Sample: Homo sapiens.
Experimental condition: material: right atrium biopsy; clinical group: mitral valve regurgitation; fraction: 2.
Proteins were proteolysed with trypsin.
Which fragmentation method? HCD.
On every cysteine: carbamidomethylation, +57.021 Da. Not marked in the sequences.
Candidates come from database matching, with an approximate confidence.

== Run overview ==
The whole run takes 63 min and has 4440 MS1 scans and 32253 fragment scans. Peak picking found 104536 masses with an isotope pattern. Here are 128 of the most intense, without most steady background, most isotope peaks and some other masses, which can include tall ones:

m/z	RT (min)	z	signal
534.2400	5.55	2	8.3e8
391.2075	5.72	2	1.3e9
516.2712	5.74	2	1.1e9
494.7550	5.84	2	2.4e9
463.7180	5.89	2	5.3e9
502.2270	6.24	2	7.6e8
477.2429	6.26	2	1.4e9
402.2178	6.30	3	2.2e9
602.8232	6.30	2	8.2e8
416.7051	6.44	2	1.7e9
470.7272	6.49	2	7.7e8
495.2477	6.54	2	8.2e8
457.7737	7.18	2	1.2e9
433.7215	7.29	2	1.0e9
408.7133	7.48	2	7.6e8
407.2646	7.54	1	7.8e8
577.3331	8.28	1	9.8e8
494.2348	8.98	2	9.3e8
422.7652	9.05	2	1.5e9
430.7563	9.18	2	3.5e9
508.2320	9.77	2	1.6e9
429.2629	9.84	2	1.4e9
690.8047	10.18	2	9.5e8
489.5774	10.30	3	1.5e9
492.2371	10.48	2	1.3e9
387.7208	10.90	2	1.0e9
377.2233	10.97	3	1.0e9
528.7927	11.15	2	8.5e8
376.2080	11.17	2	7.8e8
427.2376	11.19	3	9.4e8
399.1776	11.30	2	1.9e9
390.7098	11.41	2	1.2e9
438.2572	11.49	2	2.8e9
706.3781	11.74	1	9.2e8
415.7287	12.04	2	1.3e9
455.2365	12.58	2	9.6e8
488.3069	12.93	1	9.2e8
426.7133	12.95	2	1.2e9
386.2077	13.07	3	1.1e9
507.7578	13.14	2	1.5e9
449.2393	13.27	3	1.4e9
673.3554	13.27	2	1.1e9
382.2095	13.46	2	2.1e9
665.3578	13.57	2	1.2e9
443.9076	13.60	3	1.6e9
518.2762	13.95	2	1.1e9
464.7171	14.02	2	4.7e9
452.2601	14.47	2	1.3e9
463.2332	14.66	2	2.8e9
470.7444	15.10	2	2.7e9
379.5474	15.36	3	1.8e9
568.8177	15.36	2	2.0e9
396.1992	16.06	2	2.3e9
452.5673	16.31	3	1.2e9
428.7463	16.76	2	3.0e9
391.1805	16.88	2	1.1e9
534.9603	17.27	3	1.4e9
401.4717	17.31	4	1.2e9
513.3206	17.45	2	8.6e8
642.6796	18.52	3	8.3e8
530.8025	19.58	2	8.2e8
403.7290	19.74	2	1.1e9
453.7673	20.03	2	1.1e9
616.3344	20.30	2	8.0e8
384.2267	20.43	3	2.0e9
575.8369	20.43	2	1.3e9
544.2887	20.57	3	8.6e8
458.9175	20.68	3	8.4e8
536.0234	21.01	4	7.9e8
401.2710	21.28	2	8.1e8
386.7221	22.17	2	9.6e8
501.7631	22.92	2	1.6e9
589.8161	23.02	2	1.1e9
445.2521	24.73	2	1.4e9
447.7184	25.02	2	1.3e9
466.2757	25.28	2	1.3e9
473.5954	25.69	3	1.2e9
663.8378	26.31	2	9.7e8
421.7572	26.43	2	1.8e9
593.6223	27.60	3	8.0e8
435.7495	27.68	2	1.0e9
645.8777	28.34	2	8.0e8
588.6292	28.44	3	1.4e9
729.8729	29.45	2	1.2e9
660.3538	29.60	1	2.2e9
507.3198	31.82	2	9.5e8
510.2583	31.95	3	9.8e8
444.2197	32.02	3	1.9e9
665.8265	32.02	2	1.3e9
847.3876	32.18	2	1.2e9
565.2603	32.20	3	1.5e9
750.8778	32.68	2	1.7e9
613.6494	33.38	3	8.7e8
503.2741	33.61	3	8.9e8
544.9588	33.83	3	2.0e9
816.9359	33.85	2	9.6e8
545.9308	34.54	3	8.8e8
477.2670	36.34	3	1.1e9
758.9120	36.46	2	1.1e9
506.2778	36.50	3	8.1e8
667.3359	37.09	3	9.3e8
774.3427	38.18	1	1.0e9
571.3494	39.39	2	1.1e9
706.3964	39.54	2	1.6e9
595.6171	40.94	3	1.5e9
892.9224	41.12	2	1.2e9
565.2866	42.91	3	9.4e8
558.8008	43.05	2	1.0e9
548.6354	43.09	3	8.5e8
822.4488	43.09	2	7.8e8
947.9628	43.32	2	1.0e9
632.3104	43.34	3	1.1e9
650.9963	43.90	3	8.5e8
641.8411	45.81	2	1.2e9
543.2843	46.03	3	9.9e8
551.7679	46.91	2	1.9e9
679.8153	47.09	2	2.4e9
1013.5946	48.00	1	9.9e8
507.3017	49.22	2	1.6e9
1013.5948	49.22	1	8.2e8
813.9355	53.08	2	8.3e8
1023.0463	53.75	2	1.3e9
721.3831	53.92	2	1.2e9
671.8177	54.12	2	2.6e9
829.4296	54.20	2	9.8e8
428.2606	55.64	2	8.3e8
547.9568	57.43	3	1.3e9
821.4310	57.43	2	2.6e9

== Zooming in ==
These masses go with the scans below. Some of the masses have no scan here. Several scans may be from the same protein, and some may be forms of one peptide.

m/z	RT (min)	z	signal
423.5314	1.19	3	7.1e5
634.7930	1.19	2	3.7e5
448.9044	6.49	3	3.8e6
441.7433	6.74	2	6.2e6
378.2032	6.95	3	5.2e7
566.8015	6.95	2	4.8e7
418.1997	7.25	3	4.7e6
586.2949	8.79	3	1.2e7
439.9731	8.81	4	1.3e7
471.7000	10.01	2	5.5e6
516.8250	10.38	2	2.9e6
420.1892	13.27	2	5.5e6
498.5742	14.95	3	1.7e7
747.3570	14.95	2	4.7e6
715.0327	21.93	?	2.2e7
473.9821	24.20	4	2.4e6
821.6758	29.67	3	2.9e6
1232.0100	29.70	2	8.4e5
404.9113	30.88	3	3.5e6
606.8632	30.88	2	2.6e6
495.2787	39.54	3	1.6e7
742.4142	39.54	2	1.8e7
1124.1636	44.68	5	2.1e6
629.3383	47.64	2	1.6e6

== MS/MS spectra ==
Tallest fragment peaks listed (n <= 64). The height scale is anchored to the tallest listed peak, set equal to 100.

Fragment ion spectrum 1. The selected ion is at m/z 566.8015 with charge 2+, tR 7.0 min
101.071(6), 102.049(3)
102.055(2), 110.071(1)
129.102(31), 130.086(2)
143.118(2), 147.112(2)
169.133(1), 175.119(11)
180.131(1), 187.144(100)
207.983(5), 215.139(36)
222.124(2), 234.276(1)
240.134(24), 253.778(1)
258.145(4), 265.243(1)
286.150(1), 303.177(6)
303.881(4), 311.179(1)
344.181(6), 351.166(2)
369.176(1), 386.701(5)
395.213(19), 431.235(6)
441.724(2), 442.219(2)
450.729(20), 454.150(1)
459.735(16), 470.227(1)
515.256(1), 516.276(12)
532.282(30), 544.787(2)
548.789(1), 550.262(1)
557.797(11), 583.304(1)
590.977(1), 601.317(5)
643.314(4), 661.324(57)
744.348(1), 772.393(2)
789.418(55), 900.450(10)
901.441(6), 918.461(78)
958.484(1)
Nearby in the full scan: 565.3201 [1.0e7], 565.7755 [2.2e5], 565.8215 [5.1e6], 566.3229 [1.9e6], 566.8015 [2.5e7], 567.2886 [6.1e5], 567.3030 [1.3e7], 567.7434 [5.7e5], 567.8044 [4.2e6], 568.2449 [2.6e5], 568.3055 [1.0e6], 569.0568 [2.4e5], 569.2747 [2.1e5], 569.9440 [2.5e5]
Peak labels:
ion	m/z
y1	175.119
y2	303.177
y3	431.235
y4	532.282
y5	661.324
y6	789.418
y6²⁺	395.213
y7	918.461
y7²⁺	459.735
y8²⁺	516.276
b2	215.139
b3	344.181
b5	601.317
b8	958.484
y2-NH3	286.150
y4-NH3	515.256
y5-H2O	643.314
y6-NH3	772.393
y6-NH3²⁺	386.701
y7-H2O	900.450
y7-NH3	901.441
y7-H2O²⁺	450.729
b5-H2O	583.304
a2	187.144
precursor-H2O²⁺	557.797
int EK-H2O	240.134
int EK	258.145
imm. Q	101.071
imm. E	102.055
Peptide: TLEKETQQR (prob. 99%)
From: Nestin (NES, P48681)

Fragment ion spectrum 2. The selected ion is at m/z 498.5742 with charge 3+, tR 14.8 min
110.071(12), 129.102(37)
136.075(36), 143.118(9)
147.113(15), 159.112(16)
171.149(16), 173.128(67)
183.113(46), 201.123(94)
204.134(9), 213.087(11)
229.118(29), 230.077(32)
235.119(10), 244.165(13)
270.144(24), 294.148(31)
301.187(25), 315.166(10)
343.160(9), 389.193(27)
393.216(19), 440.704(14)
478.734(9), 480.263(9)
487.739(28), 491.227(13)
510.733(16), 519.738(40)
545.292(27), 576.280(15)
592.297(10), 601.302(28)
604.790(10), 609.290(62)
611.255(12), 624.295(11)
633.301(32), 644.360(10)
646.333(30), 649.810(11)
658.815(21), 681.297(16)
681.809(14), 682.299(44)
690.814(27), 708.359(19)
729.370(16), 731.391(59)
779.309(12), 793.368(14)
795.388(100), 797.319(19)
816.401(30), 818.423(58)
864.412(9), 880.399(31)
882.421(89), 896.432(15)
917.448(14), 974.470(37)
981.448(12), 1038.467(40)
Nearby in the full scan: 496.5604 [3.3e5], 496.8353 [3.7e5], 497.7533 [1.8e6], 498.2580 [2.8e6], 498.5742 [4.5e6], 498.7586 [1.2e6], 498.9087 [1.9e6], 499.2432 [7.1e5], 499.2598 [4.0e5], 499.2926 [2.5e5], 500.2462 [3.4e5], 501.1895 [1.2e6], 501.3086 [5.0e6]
Peak labels:
ion	m/z
y1	147.113
y2	244.165
y3	301.187
y6	646.333
y7	793.368
y8	880.399
y8²⁺	440.704
y9	981.448
y9²⁺	491.227
y10	1038.467
y10²⁺	519.738
y11²⁺	576.280
y12²⁺	604.790
y13²⁺	633.301
y14²⁺	690.814
b2	229.118
b4	343.160
y1-H2O	129.102
y7-CH4SO	729.370
y8-CH4SO	816.401
y9-CH4SO	917.448
y10-CH4SO	974.470
y10-CH4SO²⁺	487.739
y10-H2O²⁺	510.733
y13-CH4SO²⁺	601.302
y13-H2O²⁺	624.295
y14-CH4SO²⁺	658.815
y14-H2O²⁺	681.809
y14-NH3²⁺	682.299
a2	201.123
a4	315.166
int N(+0.98)GG	230.077
Peptide: LN(+0.98)GGLGTSM(+15.99)GCKGPK (prob. 99%)
From: UTP--glucose-1-phosphate uridylyltransferase (UGP2, Q16851)

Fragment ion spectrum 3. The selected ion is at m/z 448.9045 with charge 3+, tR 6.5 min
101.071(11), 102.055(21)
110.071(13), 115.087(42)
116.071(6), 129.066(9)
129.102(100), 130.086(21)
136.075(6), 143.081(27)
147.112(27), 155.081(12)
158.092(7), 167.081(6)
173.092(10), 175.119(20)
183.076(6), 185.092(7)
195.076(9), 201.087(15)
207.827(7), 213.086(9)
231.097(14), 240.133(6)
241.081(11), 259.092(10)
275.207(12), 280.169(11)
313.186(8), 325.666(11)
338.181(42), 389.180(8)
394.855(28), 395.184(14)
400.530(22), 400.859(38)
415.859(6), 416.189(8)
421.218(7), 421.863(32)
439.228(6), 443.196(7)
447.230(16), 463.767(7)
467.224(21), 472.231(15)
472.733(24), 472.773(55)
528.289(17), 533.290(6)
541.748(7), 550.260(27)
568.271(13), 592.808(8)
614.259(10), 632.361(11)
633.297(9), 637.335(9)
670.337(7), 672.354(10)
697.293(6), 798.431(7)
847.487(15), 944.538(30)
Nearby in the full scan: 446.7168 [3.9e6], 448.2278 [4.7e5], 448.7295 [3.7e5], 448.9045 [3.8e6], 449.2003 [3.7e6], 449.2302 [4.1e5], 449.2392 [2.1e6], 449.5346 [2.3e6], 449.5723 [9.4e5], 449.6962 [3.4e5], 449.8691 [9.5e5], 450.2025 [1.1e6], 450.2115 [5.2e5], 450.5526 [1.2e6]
Peak labels:
ion	m/z
y1	147.112
y2	275.207
y4	533.290
y5	632.361
y7	847.487
y8	944.538
y8²⁺	472.773
y11²⁺	637.335
b2	143.081
y1-H2O	129.102
y1-NH3	130.086
y8-H2O²⁺	463.767
y9-H2O²⁺	528.289
y10-H2O²⁺	592.808
a2	115.087
int PSK	313.186
int PSKVEE	670.337
imm. E	102.055
Peptide: AAEEPSKVEEKK (prob. 99%)
From: Myristoylated alanine-rich C-kinase substrate (MARCKS, P29966)

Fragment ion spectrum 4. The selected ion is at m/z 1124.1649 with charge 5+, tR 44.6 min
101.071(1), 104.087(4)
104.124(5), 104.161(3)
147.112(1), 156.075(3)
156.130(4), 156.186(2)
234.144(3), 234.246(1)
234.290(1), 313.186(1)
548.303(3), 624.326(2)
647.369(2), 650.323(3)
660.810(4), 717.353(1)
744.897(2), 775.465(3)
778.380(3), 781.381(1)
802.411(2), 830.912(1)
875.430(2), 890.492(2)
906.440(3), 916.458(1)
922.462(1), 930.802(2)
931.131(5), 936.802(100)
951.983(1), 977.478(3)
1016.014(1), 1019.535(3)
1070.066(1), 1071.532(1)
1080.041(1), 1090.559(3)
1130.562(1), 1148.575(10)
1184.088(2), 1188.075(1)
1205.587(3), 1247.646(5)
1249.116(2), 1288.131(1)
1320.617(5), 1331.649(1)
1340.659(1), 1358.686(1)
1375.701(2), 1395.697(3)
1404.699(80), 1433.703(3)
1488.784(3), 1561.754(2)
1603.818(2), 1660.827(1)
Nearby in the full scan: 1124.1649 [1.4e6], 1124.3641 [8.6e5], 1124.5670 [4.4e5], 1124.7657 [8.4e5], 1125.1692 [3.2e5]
Peak labels: nothing assigned
Peptide: unassigned

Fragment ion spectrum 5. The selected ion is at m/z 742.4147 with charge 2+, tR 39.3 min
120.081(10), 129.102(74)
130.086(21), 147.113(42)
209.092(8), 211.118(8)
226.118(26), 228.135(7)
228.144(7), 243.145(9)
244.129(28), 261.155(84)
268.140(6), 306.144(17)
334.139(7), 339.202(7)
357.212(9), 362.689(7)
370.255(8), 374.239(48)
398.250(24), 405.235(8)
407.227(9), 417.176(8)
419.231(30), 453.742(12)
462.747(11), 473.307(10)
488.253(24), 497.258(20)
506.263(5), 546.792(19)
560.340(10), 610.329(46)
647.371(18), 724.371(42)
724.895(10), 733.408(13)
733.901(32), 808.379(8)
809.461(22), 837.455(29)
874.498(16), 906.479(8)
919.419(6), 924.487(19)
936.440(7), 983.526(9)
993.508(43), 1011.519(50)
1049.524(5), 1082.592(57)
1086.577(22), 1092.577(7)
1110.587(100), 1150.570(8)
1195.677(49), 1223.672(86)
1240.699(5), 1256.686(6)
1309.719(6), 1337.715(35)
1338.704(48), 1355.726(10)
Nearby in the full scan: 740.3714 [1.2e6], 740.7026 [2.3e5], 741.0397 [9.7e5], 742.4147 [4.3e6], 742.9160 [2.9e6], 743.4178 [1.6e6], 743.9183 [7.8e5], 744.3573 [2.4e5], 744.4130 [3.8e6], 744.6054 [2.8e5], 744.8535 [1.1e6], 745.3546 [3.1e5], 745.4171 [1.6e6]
Peak labels:
ion	m/z
y1	147.113
y2	261.155
y3	374.239
y4	473.307
y5	560.340
y6	647.371
y8	874.498
y10	1086.577
y12	1256.686
b2	228.144
b4	398.250
b6	610.329
b7	724.371
b7²⁺	362.689
b8	837.455
b8²⁺	419.231
b9	924.487
b9²⁺	462.747
b10	1011.519
b10²⁺	506.263
b11	1110.587
b12	1223.672
b13	1337.715
y1-H2O	129.102
y1-NH3	130.086
y2-H2O	243.145
y2-NH3	244.129
y3-NH3	357.212
b2-NH3	211.118
b3-NH3	268.140
b9-H2O	906.479
b9-H2O²⁺	453.742
b10-H2O	993.508
b10-H2O²⁺	497.258
b11-H2O	1092.577
b11-H2O²⁺	546.792
a4	370.255
a8	809.461
a10	983.526
a11	1082.592
a12	1195.677
a13	1309.719
precursor-H2O²⁺	733.408
precursor-NH3²⁺	733.901
int NI	228.135
Peptide: ARGLPDNISSVLNK (prob. 99%)
From: UTP--glucose-1-phosphate uridylyltransferase (UGP2, Q16851)

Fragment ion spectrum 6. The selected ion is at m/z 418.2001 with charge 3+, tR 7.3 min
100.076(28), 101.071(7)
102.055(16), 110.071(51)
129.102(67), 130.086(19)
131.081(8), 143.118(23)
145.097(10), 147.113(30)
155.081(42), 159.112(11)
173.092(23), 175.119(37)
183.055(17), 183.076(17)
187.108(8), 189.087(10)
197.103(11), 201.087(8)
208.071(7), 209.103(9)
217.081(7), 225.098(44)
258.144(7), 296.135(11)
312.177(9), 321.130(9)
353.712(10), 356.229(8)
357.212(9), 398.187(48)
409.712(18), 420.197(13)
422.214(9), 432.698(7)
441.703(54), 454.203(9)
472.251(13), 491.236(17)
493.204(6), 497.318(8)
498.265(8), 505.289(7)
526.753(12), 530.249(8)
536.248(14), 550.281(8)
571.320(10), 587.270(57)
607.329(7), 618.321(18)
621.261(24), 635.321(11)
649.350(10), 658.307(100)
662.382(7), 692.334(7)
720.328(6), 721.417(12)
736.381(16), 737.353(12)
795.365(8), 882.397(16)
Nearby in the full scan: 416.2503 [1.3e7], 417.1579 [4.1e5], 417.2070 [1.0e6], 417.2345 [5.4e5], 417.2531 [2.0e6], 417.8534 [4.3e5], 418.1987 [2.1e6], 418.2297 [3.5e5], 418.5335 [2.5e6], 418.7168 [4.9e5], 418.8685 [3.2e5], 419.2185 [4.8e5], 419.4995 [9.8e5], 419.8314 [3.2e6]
Peak labels:
ion	m/z
y1	175.119
y2	312.177
y4	530.249
y5	587.270
y6	658.307
y7	795.365
y7²⁺	398.187
y8	882.397
y8²⁺	441.703
y9²⁺	491.236
y10²⁺	526.753
b2	201.087
y8-H2O²⁺	432.698
b2-H2O	183.076
a1	102.055
a2	173.092
int VS-CO	159.112
int VS	187.108
int SH-CO	197.103
int HA	209.103
int SH	225.098
int AVS	258.144
int SHA	296.135
imm. H	110.071
Peptide: EAAVSHAGSMHR (prob. 99%)
From: Nck-associated protein 1 (NCKAP1, Q9Y2A7)

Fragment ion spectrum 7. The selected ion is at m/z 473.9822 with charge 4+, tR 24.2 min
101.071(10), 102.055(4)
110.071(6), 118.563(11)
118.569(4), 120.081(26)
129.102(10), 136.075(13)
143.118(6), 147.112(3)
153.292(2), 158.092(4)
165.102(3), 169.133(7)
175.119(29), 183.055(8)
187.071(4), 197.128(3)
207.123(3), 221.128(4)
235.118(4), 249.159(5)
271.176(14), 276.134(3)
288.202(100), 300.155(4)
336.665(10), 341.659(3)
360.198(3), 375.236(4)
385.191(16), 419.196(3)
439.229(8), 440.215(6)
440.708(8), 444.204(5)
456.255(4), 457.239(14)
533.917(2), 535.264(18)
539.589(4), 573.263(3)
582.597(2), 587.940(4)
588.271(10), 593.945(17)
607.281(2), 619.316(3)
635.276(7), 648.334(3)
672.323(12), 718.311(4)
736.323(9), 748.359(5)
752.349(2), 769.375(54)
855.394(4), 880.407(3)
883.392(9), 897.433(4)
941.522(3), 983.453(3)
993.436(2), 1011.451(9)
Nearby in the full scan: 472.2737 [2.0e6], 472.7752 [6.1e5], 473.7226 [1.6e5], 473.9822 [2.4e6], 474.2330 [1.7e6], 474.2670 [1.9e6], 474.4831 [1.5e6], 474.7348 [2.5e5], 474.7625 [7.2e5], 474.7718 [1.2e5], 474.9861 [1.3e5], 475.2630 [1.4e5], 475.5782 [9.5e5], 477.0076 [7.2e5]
Peak labels:
ion	m/z
y1	175.119
y2	288.202
y3	375.236
y4	535.264
y5	672.323
y5²⁺	336.665
y6	769.375
y6²⁺	385.191
y7	897.433
y13³⁺	539.589
y14³⁺	593.945
b5	619.316
b6	748.359
y1-NH3	158.092
y2-NH3	271.176
y6-NH3	752.349
y7-NH3	880.407
y7-H2O²⁺	440.215
y7-NH3²⁺	440.708
a2	249.159
int EG	187.071
int PH-CO	207.123
int PH	235.118
int FQ	276.134
imm. Q	101.071
imm. E	102.055
imm. H	110.071
imm. F	120.081
imm. Y	136.075
Peptide: LYREGETFQPHCSIR (prob. 99%)
From: CCN family member 5 (CCN5, O76076)

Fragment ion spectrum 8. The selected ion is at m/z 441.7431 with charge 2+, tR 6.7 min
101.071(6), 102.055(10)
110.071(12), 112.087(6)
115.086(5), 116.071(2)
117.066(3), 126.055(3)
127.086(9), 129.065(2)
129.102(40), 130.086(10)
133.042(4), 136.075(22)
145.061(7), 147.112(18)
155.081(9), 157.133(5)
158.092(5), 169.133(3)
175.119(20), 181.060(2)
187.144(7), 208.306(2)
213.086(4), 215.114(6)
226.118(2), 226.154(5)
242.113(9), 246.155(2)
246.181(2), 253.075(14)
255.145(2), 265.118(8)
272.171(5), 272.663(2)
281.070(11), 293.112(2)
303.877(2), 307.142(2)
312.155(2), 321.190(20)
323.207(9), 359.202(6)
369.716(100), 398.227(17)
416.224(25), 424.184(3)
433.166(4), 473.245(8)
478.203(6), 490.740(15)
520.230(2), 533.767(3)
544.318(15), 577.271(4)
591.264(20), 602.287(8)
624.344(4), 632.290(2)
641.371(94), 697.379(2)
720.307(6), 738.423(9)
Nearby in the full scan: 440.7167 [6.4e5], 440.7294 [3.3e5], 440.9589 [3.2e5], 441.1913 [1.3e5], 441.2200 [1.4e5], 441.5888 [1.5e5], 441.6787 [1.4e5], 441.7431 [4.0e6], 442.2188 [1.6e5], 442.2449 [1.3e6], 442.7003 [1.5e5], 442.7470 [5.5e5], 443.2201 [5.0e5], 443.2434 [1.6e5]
Peak labels: nothing assigned
Peptide: no peptide assigned

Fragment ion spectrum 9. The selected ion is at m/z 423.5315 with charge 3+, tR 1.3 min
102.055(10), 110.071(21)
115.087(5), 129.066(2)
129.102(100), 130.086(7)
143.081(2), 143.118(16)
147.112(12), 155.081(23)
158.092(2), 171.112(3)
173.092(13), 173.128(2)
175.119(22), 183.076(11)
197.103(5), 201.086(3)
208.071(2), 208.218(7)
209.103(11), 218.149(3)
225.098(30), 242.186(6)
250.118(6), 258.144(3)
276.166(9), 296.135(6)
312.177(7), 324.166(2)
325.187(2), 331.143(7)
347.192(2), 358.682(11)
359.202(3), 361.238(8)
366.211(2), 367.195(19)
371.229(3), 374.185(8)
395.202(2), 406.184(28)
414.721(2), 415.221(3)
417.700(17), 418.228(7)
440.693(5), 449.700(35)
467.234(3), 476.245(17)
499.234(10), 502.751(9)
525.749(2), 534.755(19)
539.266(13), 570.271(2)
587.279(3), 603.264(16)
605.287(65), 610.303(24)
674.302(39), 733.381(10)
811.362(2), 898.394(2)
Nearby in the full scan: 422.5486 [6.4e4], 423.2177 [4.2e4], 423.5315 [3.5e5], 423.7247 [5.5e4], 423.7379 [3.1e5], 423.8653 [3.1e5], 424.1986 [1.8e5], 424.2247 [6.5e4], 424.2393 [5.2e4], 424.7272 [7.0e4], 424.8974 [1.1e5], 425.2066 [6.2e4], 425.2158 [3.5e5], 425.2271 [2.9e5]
Relative to scan 6, this peptide measures about 15.99 Da heavier. Recurring here: that scan's b2, y1 and y2. Shifted by that mass, divided by the ion's charge: that scan's y5 to 603.264, y6 to 674.302, y7 to 811.362, y7²⁺ to 406.184, y8 to 898.394.
Peak labels:
ion	m/z
y1	175.119
y2	312.177
y5	603.264
y6	674.302
y7	811.362
y7²⁺	406.184
y8	898.394
y8²⁺	449.700
y9²⁺	499.234
y10²⁺	534.755
y11²⁺	570.271
b2	201.086
y1-NH3	158.092
y5-CH4SO	539.266
y6-CH4SO	610.303
y7-CH4SO²⁺	374.185
y8-CH4SO²⁺	417.700
y8-H2O²⁺	440.693
y9-CH4SO²⁺	467.234
y10-CH4SO²⁺	502.751
y10-H2O²⁺	525.749
b2-H2O	183.076
a1	102.055
a2	173.092
int AVS	258.144
int SHA	296.135
int VSH	324.166
int AVSH	395.202
imm. H	110.071
Peptide: EAAVSHAGSM(+15.99)HR (prob. 99%)
From: Nck-associated protein 1 (NCKAP1, Q9Y2A7)

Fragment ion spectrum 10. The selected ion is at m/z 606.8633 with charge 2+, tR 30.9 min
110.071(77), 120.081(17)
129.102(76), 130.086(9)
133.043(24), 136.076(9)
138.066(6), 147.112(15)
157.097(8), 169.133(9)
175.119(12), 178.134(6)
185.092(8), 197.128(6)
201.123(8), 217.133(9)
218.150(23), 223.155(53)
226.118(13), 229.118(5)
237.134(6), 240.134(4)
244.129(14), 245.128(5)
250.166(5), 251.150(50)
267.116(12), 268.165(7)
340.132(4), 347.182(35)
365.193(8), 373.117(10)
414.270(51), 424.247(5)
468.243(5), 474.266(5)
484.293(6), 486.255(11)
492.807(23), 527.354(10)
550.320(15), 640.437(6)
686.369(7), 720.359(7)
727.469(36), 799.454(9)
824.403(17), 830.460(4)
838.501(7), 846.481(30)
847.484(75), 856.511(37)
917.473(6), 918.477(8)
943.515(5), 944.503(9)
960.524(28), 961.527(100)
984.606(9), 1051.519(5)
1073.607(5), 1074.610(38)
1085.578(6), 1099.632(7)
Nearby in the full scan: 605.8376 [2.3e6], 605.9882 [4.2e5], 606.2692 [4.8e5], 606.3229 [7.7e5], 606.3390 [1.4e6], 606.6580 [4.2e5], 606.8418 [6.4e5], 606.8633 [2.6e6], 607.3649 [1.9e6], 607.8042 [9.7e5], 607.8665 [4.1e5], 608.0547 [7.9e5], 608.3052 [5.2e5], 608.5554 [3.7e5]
Peak labels:
ion	m/z
y1	147.112
y2	218.150
y4	414.270
y5	527.354
y6	640.437
y7	727.469
y8	856.511
y9	984.606
y9²⁺	492.807
y10	1099.632
y10²⁺	550.320
b2	229.118
b4	486.255
b6	686.369
b7	799.454
y1-H2O	129.102
y1-NH3	130.086
y8-H2O	838.501
y9-NH3²⁺	484.293
b4-H2O	468.243
a2	201.123
int PVA	268.165
Peptide: IN(+0.98)KESLLPVAK (prob. 99%)
From: UTP--glucose-1-phosphate uridylyltransferase (UGP2, Q16851)

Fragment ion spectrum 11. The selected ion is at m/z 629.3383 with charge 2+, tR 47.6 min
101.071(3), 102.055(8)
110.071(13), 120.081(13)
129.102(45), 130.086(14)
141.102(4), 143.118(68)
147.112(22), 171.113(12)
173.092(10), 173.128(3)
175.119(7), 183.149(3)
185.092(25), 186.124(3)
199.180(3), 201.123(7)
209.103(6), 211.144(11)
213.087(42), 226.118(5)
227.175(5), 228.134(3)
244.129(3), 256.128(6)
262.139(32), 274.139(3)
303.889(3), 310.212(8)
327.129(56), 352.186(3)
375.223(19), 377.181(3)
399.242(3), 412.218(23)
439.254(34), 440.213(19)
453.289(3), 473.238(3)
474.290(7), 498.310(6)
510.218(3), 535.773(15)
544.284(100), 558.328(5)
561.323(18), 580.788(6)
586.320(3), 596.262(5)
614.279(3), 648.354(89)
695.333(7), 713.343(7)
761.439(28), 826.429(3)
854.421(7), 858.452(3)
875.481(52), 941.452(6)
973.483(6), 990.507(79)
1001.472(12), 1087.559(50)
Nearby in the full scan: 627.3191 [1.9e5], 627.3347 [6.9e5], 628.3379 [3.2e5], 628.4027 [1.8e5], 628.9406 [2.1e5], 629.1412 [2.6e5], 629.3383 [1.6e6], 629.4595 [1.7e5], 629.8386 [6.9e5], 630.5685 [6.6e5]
Peak labels:
ion	m/z
y1	147.112
y2	262.139
y3	375.223
y4	474.290
y5	561.323
y6	648.354
y7	761.439
y8	875.481
y9	990.507
y10	1087.559
y10²⁺	544.284
b2	171.113
y1-H2O	129.102
y1-NH3	130.086
y2-H2O	244.129
y8-NH3	858.452
y9-NH3	973.483
y10-NH3²⁺	535.773
a2	143.118
int IS-CO	173.128
int LP-CO	183.149
int PD-CO	185.092
int IS	201.123
int LP	211.144
int PD	213.087
int NI	228.134
int SSV-H2O	256.128
int SSV	274.139
int PDN	327.129
int LPDN	440.213
int PDNISS	614.279
Peptide: GLPDNISSVLN(+0.98)K (prob. 99%)
From: UTP--glucose-1-phosphate uridylyltransferase (UGP2, Q16851)

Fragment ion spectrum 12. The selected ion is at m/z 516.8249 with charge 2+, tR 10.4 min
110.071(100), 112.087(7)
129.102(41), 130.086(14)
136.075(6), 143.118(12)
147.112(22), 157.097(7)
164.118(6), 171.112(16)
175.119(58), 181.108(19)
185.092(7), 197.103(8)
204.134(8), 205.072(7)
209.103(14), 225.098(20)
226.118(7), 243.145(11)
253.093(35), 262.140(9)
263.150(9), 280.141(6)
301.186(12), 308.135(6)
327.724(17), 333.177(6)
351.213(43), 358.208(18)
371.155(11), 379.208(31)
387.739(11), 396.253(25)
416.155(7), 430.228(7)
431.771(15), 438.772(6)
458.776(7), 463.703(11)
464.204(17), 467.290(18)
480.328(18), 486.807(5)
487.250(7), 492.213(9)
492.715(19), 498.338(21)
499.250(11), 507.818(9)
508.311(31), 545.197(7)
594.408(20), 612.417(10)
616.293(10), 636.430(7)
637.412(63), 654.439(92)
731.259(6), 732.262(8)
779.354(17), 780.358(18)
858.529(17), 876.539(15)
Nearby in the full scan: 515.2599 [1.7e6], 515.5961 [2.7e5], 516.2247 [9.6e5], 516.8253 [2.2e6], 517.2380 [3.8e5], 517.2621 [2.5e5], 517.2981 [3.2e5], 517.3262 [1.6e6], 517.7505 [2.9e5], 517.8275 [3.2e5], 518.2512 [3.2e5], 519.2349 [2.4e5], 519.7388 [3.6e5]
Peak labels:
ion	m/z
y1	175.119
y5	654.439
y5²⁺	327.724
y6²⁺	396.253
y7²⁺	431.771
y8²⁺	467.290
b2	171.112
b4	379.208
b8	858.529
y5-NH3	637.412
y6-NH3²⁺	387.739
y8-NH3²⁺	458.776
a2	143.118
a4	351.213
precursor-H2O²⁺	507.818
precursor-NH3²⁺	508.311
int AH-CO	181.108
int AH	209.103
int AAH	280.141
int PILR	480.328
imm. H	110.071
imm. R-NH3	112.087
Peptide: VAAHPILRR (prob. 99%)
From: Sorting nexin-6 (SNX6, Q9UNH7)

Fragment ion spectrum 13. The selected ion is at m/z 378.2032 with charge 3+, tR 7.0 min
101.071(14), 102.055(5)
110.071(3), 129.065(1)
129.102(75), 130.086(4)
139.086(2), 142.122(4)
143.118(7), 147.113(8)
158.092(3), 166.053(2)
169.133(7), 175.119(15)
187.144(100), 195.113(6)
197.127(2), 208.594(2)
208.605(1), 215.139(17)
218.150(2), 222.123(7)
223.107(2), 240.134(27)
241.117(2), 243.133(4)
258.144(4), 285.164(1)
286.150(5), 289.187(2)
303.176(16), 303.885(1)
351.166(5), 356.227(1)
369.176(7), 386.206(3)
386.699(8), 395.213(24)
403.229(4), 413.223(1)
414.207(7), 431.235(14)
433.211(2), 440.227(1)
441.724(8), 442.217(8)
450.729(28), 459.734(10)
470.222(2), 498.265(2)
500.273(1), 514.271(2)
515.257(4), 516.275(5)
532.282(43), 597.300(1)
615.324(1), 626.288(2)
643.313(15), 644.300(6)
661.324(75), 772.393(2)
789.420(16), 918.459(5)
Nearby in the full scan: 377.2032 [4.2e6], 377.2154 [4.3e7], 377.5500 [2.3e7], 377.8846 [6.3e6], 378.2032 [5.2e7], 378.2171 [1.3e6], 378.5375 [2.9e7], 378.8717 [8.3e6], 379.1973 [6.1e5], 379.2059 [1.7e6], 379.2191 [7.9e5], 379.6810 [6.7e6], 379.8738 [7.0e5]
The same neutral mass as scan 1, at another charge and at about the same time. Recurring here: scan 1's y3, y4, y5, y6, y6²⁺, y7, y7²⁺ and y8²⁺.
Peak labels:
ion	m/z
y1	175.119
y2	303.176
y3	431.235
y4	532.282
y5	661.324
y6	789.420
y6²⁺	395.213
y7	918.459
y7²⁺	459.734
y8²⁺	516.275
b2	215.139
y1-NH3	158.092
y2-H2O	285.164
y2-NH3	286.150
y3-H2O	413.223
y3-NH3	414.207
y4-H2O	514.271
y4-NH3	515.257
y5-H2O	643.313
y5-NH3	644.300
y6-NH3	772.393
y6-H2O²⁺	386.206
y6-NH3²⁺	386.699
y7-H2O²⁺	450.729
b2-H2O	197.127
a2	187.144
int EK-H2O	240.134
int LE	243.133
int EK	258.144
int LEKE	500.273
imm. Q	101.071
imm. E	102.055
Peptide: TLEKETQQR (prob. 99%)
From: Nestin (NES, P48681)

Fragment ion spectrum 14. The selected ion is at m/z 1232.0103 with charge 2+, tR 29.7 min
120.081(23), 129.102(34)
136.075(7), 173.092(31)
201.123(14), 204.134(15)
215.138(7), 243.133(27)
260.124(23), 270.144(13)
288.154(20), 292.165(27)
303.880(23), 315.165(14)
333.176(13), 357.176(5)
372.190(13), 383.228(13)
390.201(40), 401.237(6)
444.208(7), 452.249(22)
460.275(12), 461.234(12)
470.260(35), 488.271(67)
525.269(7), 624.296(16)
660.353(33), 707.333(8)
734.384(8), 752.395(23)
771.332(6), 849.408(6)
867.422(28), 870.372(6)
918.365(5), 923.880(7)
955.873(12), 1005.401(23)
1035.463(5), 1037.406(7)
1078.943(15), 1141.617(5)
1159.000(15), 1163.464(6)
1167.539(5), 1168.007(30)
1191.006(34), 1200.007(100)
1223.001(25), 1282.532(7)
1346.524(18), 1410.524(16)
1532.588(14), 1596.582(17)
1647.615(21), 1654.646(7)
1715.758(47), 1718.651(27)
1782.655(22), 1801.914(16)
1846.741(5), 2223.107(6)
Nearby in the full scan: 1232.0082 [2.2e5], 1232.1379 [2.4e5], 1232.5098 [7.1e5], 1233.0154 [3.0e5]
Peak labels:
ion	m/z
y2	204.134
y3	333.176
y4	461.234
y5	624.296
y6	771.332
y7	918.365
y8	1005.401
y10	1163.464
y12	1410.524
y14	1596.582
y16	1782.655
y17²⁺	955.873
y18²⁺	1037.406
b2	243.133
b3	390.201
b6	752.395
b7	867.422
y1-H2O	129.102
y3-H2O	315.165
y4-NH3	444.208
y6-CH4SO	707.333
y12-CH4SO	1346.524
y14-CH4SO	1532.588
y15-CH4SO	1647.615
y16-CH4SO	1718.651
y17-CH4SO	1846.741
y17-CH4SO²⁺	923.880
b3-H2O	372.190
b6-H2O	734.384
b7-H2O	849.408
b11-H2O	1282.532
a2	215.138
precursor-CH4SO²⁺	1200.007
precursor-H2O²⁺	1223.001
imm. F	120.081
imm. Y	136.075
Peptide: ELFYKADGESCSASM(+15.99)M(+15.99)YQEGK (prob. 99%)
From: Antithrombin-III (SERPINC1, P01008)

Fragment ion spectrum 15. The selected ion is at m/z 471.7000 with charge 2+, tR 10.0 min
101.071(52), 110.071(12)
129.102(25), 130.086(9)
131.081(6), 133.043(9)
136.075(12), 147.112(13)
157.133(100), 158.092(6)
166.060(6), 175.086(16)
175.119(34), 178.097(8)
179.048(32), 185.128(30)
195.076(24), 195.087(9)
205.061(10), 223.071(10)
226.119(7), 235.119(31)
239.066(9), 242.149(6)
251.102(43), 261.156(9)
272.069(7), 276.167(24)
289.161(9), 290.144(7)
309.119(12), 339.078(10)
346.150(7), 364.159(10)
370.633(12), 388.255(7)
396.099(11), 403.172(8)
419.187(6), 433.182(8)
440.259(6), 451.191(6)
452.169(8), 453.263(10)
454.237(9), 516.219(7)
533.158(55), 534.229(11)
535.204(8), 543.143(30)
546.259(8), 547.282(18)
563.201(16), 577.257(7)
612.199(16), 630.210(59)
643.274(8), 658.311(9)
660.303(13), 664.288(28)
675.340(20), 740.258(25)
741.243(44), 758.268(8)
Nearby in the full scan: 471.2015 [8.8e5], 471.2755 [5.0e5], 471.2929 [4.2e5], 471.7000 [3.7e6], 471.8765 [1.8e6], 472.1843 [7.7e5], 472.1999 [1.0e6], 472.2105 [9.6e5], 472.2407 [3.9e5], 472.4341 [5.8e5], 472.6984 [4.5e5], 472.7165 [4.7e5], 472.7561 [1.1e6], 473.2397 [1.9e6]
Peak labels:
ion	m/z
y1	179.048
y2	339.078
y3	396.099
y4	533.158
y5	630.210
y6	758.268
b2	185.128
y6-NH3	741.243
a2	157.133
int PHGC	452.169
imm. Q	101.071
imm. H	110.071
imm. C(cam)	133.043
Peptide: ALQPHGCC (prob. 99%)
From: Uroporphyrinogen-III synthase (Mgu, P10746)

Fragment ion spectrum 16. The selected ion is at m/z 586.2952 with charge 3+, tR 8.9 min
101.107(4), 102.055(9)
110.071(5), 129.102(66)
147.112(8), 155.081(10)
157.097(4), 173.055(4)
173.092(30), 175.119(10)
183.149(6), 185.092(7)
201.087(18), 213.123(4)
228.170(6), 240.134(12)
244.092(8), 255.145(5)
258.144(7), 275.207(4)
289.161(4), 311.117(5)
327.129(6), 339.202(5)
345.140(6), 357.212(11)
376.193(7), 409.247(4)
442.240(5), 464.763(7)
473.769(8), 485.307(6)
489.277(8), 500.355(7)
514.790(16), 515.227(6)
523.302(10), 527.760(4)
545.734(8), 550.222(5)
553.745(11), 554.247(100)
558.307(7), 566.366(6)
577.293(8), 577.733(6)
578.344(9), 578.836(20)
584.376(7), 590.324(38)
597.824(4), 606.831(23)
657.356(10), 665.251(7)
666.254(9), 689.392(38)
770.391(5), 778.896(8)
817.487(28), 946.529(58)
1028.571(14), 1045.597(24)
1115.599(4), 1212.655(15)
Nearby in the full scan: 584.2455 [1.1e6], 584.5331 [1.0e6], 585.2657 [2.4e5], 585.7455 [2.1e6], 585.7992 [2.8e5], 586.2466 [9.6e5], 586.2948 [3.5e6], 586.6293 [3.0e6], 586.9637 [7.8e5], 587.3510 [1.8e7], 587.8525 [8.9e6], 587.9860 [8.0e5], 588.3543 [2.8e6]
Peak labels:
ion	m/z
y1	147.112
y2	275.207
y4	500.355
y9	1028.571
y9²⁺	514.790
y10	1115.599
y10²⁺	558.307
y11	1212.655
y11²⁺	606.831
y12²⁺	657.356
y15²⁺	778.896
b2	201.087
y1-H2O	129.102
y5-NH3	584.376
y6-NH3²⁺	357.212
y11-H2O²⁺	597.824
y15-NH3²⁺	770.391
a2	173.092
int DGA	244.092
int NET-H2O	327.129
int NET	345.140
imm. K	101.107
imm. E	102.055
Peptide: AEDGATPSPSNETPKKK (prob. 99%)
From: Myristoylated alanine-rich C-kinase substrate (MARCKS, P29966)

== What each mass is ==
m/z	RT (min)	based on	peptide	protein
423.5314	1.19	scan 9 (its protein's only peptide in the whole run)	EAAVSHAGSM(+15.99)HR	NCKAP1 (rests on one peptide)
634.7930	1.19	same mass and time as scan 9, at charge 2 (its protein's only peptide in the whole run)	EAAVSHAGSM(+15.99)HR	NCKAP1 (rests on one peptide)
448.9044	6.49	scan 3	AAEEPSKVEEKK	MARCKS
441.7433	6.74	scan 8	not assigned	-
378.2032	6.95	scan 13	TLEKETQQR	NES
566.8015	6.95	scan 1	TLEKETQQR	NES
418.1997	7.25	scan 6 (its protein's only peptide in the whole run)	EAAVSHAGSMHR	NCKAP1 (rests on one peptide)
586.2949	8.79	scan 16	AEDGATPSPSNETPKKK	MARCKS
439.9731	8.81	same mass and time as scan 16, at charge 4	AEDGATPSPSNETPKKK	MARCKS
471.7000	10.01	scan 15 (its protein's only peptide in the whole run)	ALQPHGCC	Mgu (rests on one peptide)
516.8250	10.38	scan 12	VAAHPILRR	SNX6
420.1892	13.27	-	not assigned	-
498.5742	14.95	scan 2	LN(+0.98)GGLGTSM(+15.99)GCKGPK	UGP2
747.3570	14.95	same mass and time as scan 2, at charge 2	LN(+0.98)GGLGTSM(+15.99)GCKGPK	UGP2
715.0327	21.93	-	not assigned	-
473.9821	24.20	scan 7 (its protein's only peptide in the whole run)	LYREGETFQPHCSIR	CCN5 (rests on one peptide)
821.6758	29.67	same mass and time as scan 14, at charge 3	ELFYKADGESCSASM(+15.99)M(+15.99)YQEGK	SERPINC1
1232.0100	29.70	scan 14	ELFYKADGESCSASM(+15.99)M(+15.99)YQEGK	SERPINC1
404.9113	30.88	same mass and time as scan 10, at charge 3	IN(+0.98)KESLLPVAK	UGP2
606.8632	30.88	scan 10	IN(+0.98)KESLLPVAK	UGP2
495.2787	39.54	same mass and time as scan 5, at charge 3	ARGLPDNISSVLNK	UGP2
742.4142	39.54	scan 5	ARGLPDNISSVLNK	UGP2
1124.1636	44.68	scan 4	not assigned	-
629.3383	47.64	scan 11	GLPDNISSVLN(+0.98)K	UGP2

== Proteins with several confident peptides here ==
- Scans 2, 5, 10 and 11: 4 peptides of UTP--glucose-1-phosphate uridylyltransferase (UGP2, Q16851). These scans cover residues 94-107, 113-127 and 196-206 of its 508 residues.
- Scans 3 and 16: 2 peptides of Myristoylated alanine-rich C-kinase substrate (MARCKS, P29966). These scans cover residues 138-154 and 257-268 of its 332 residues.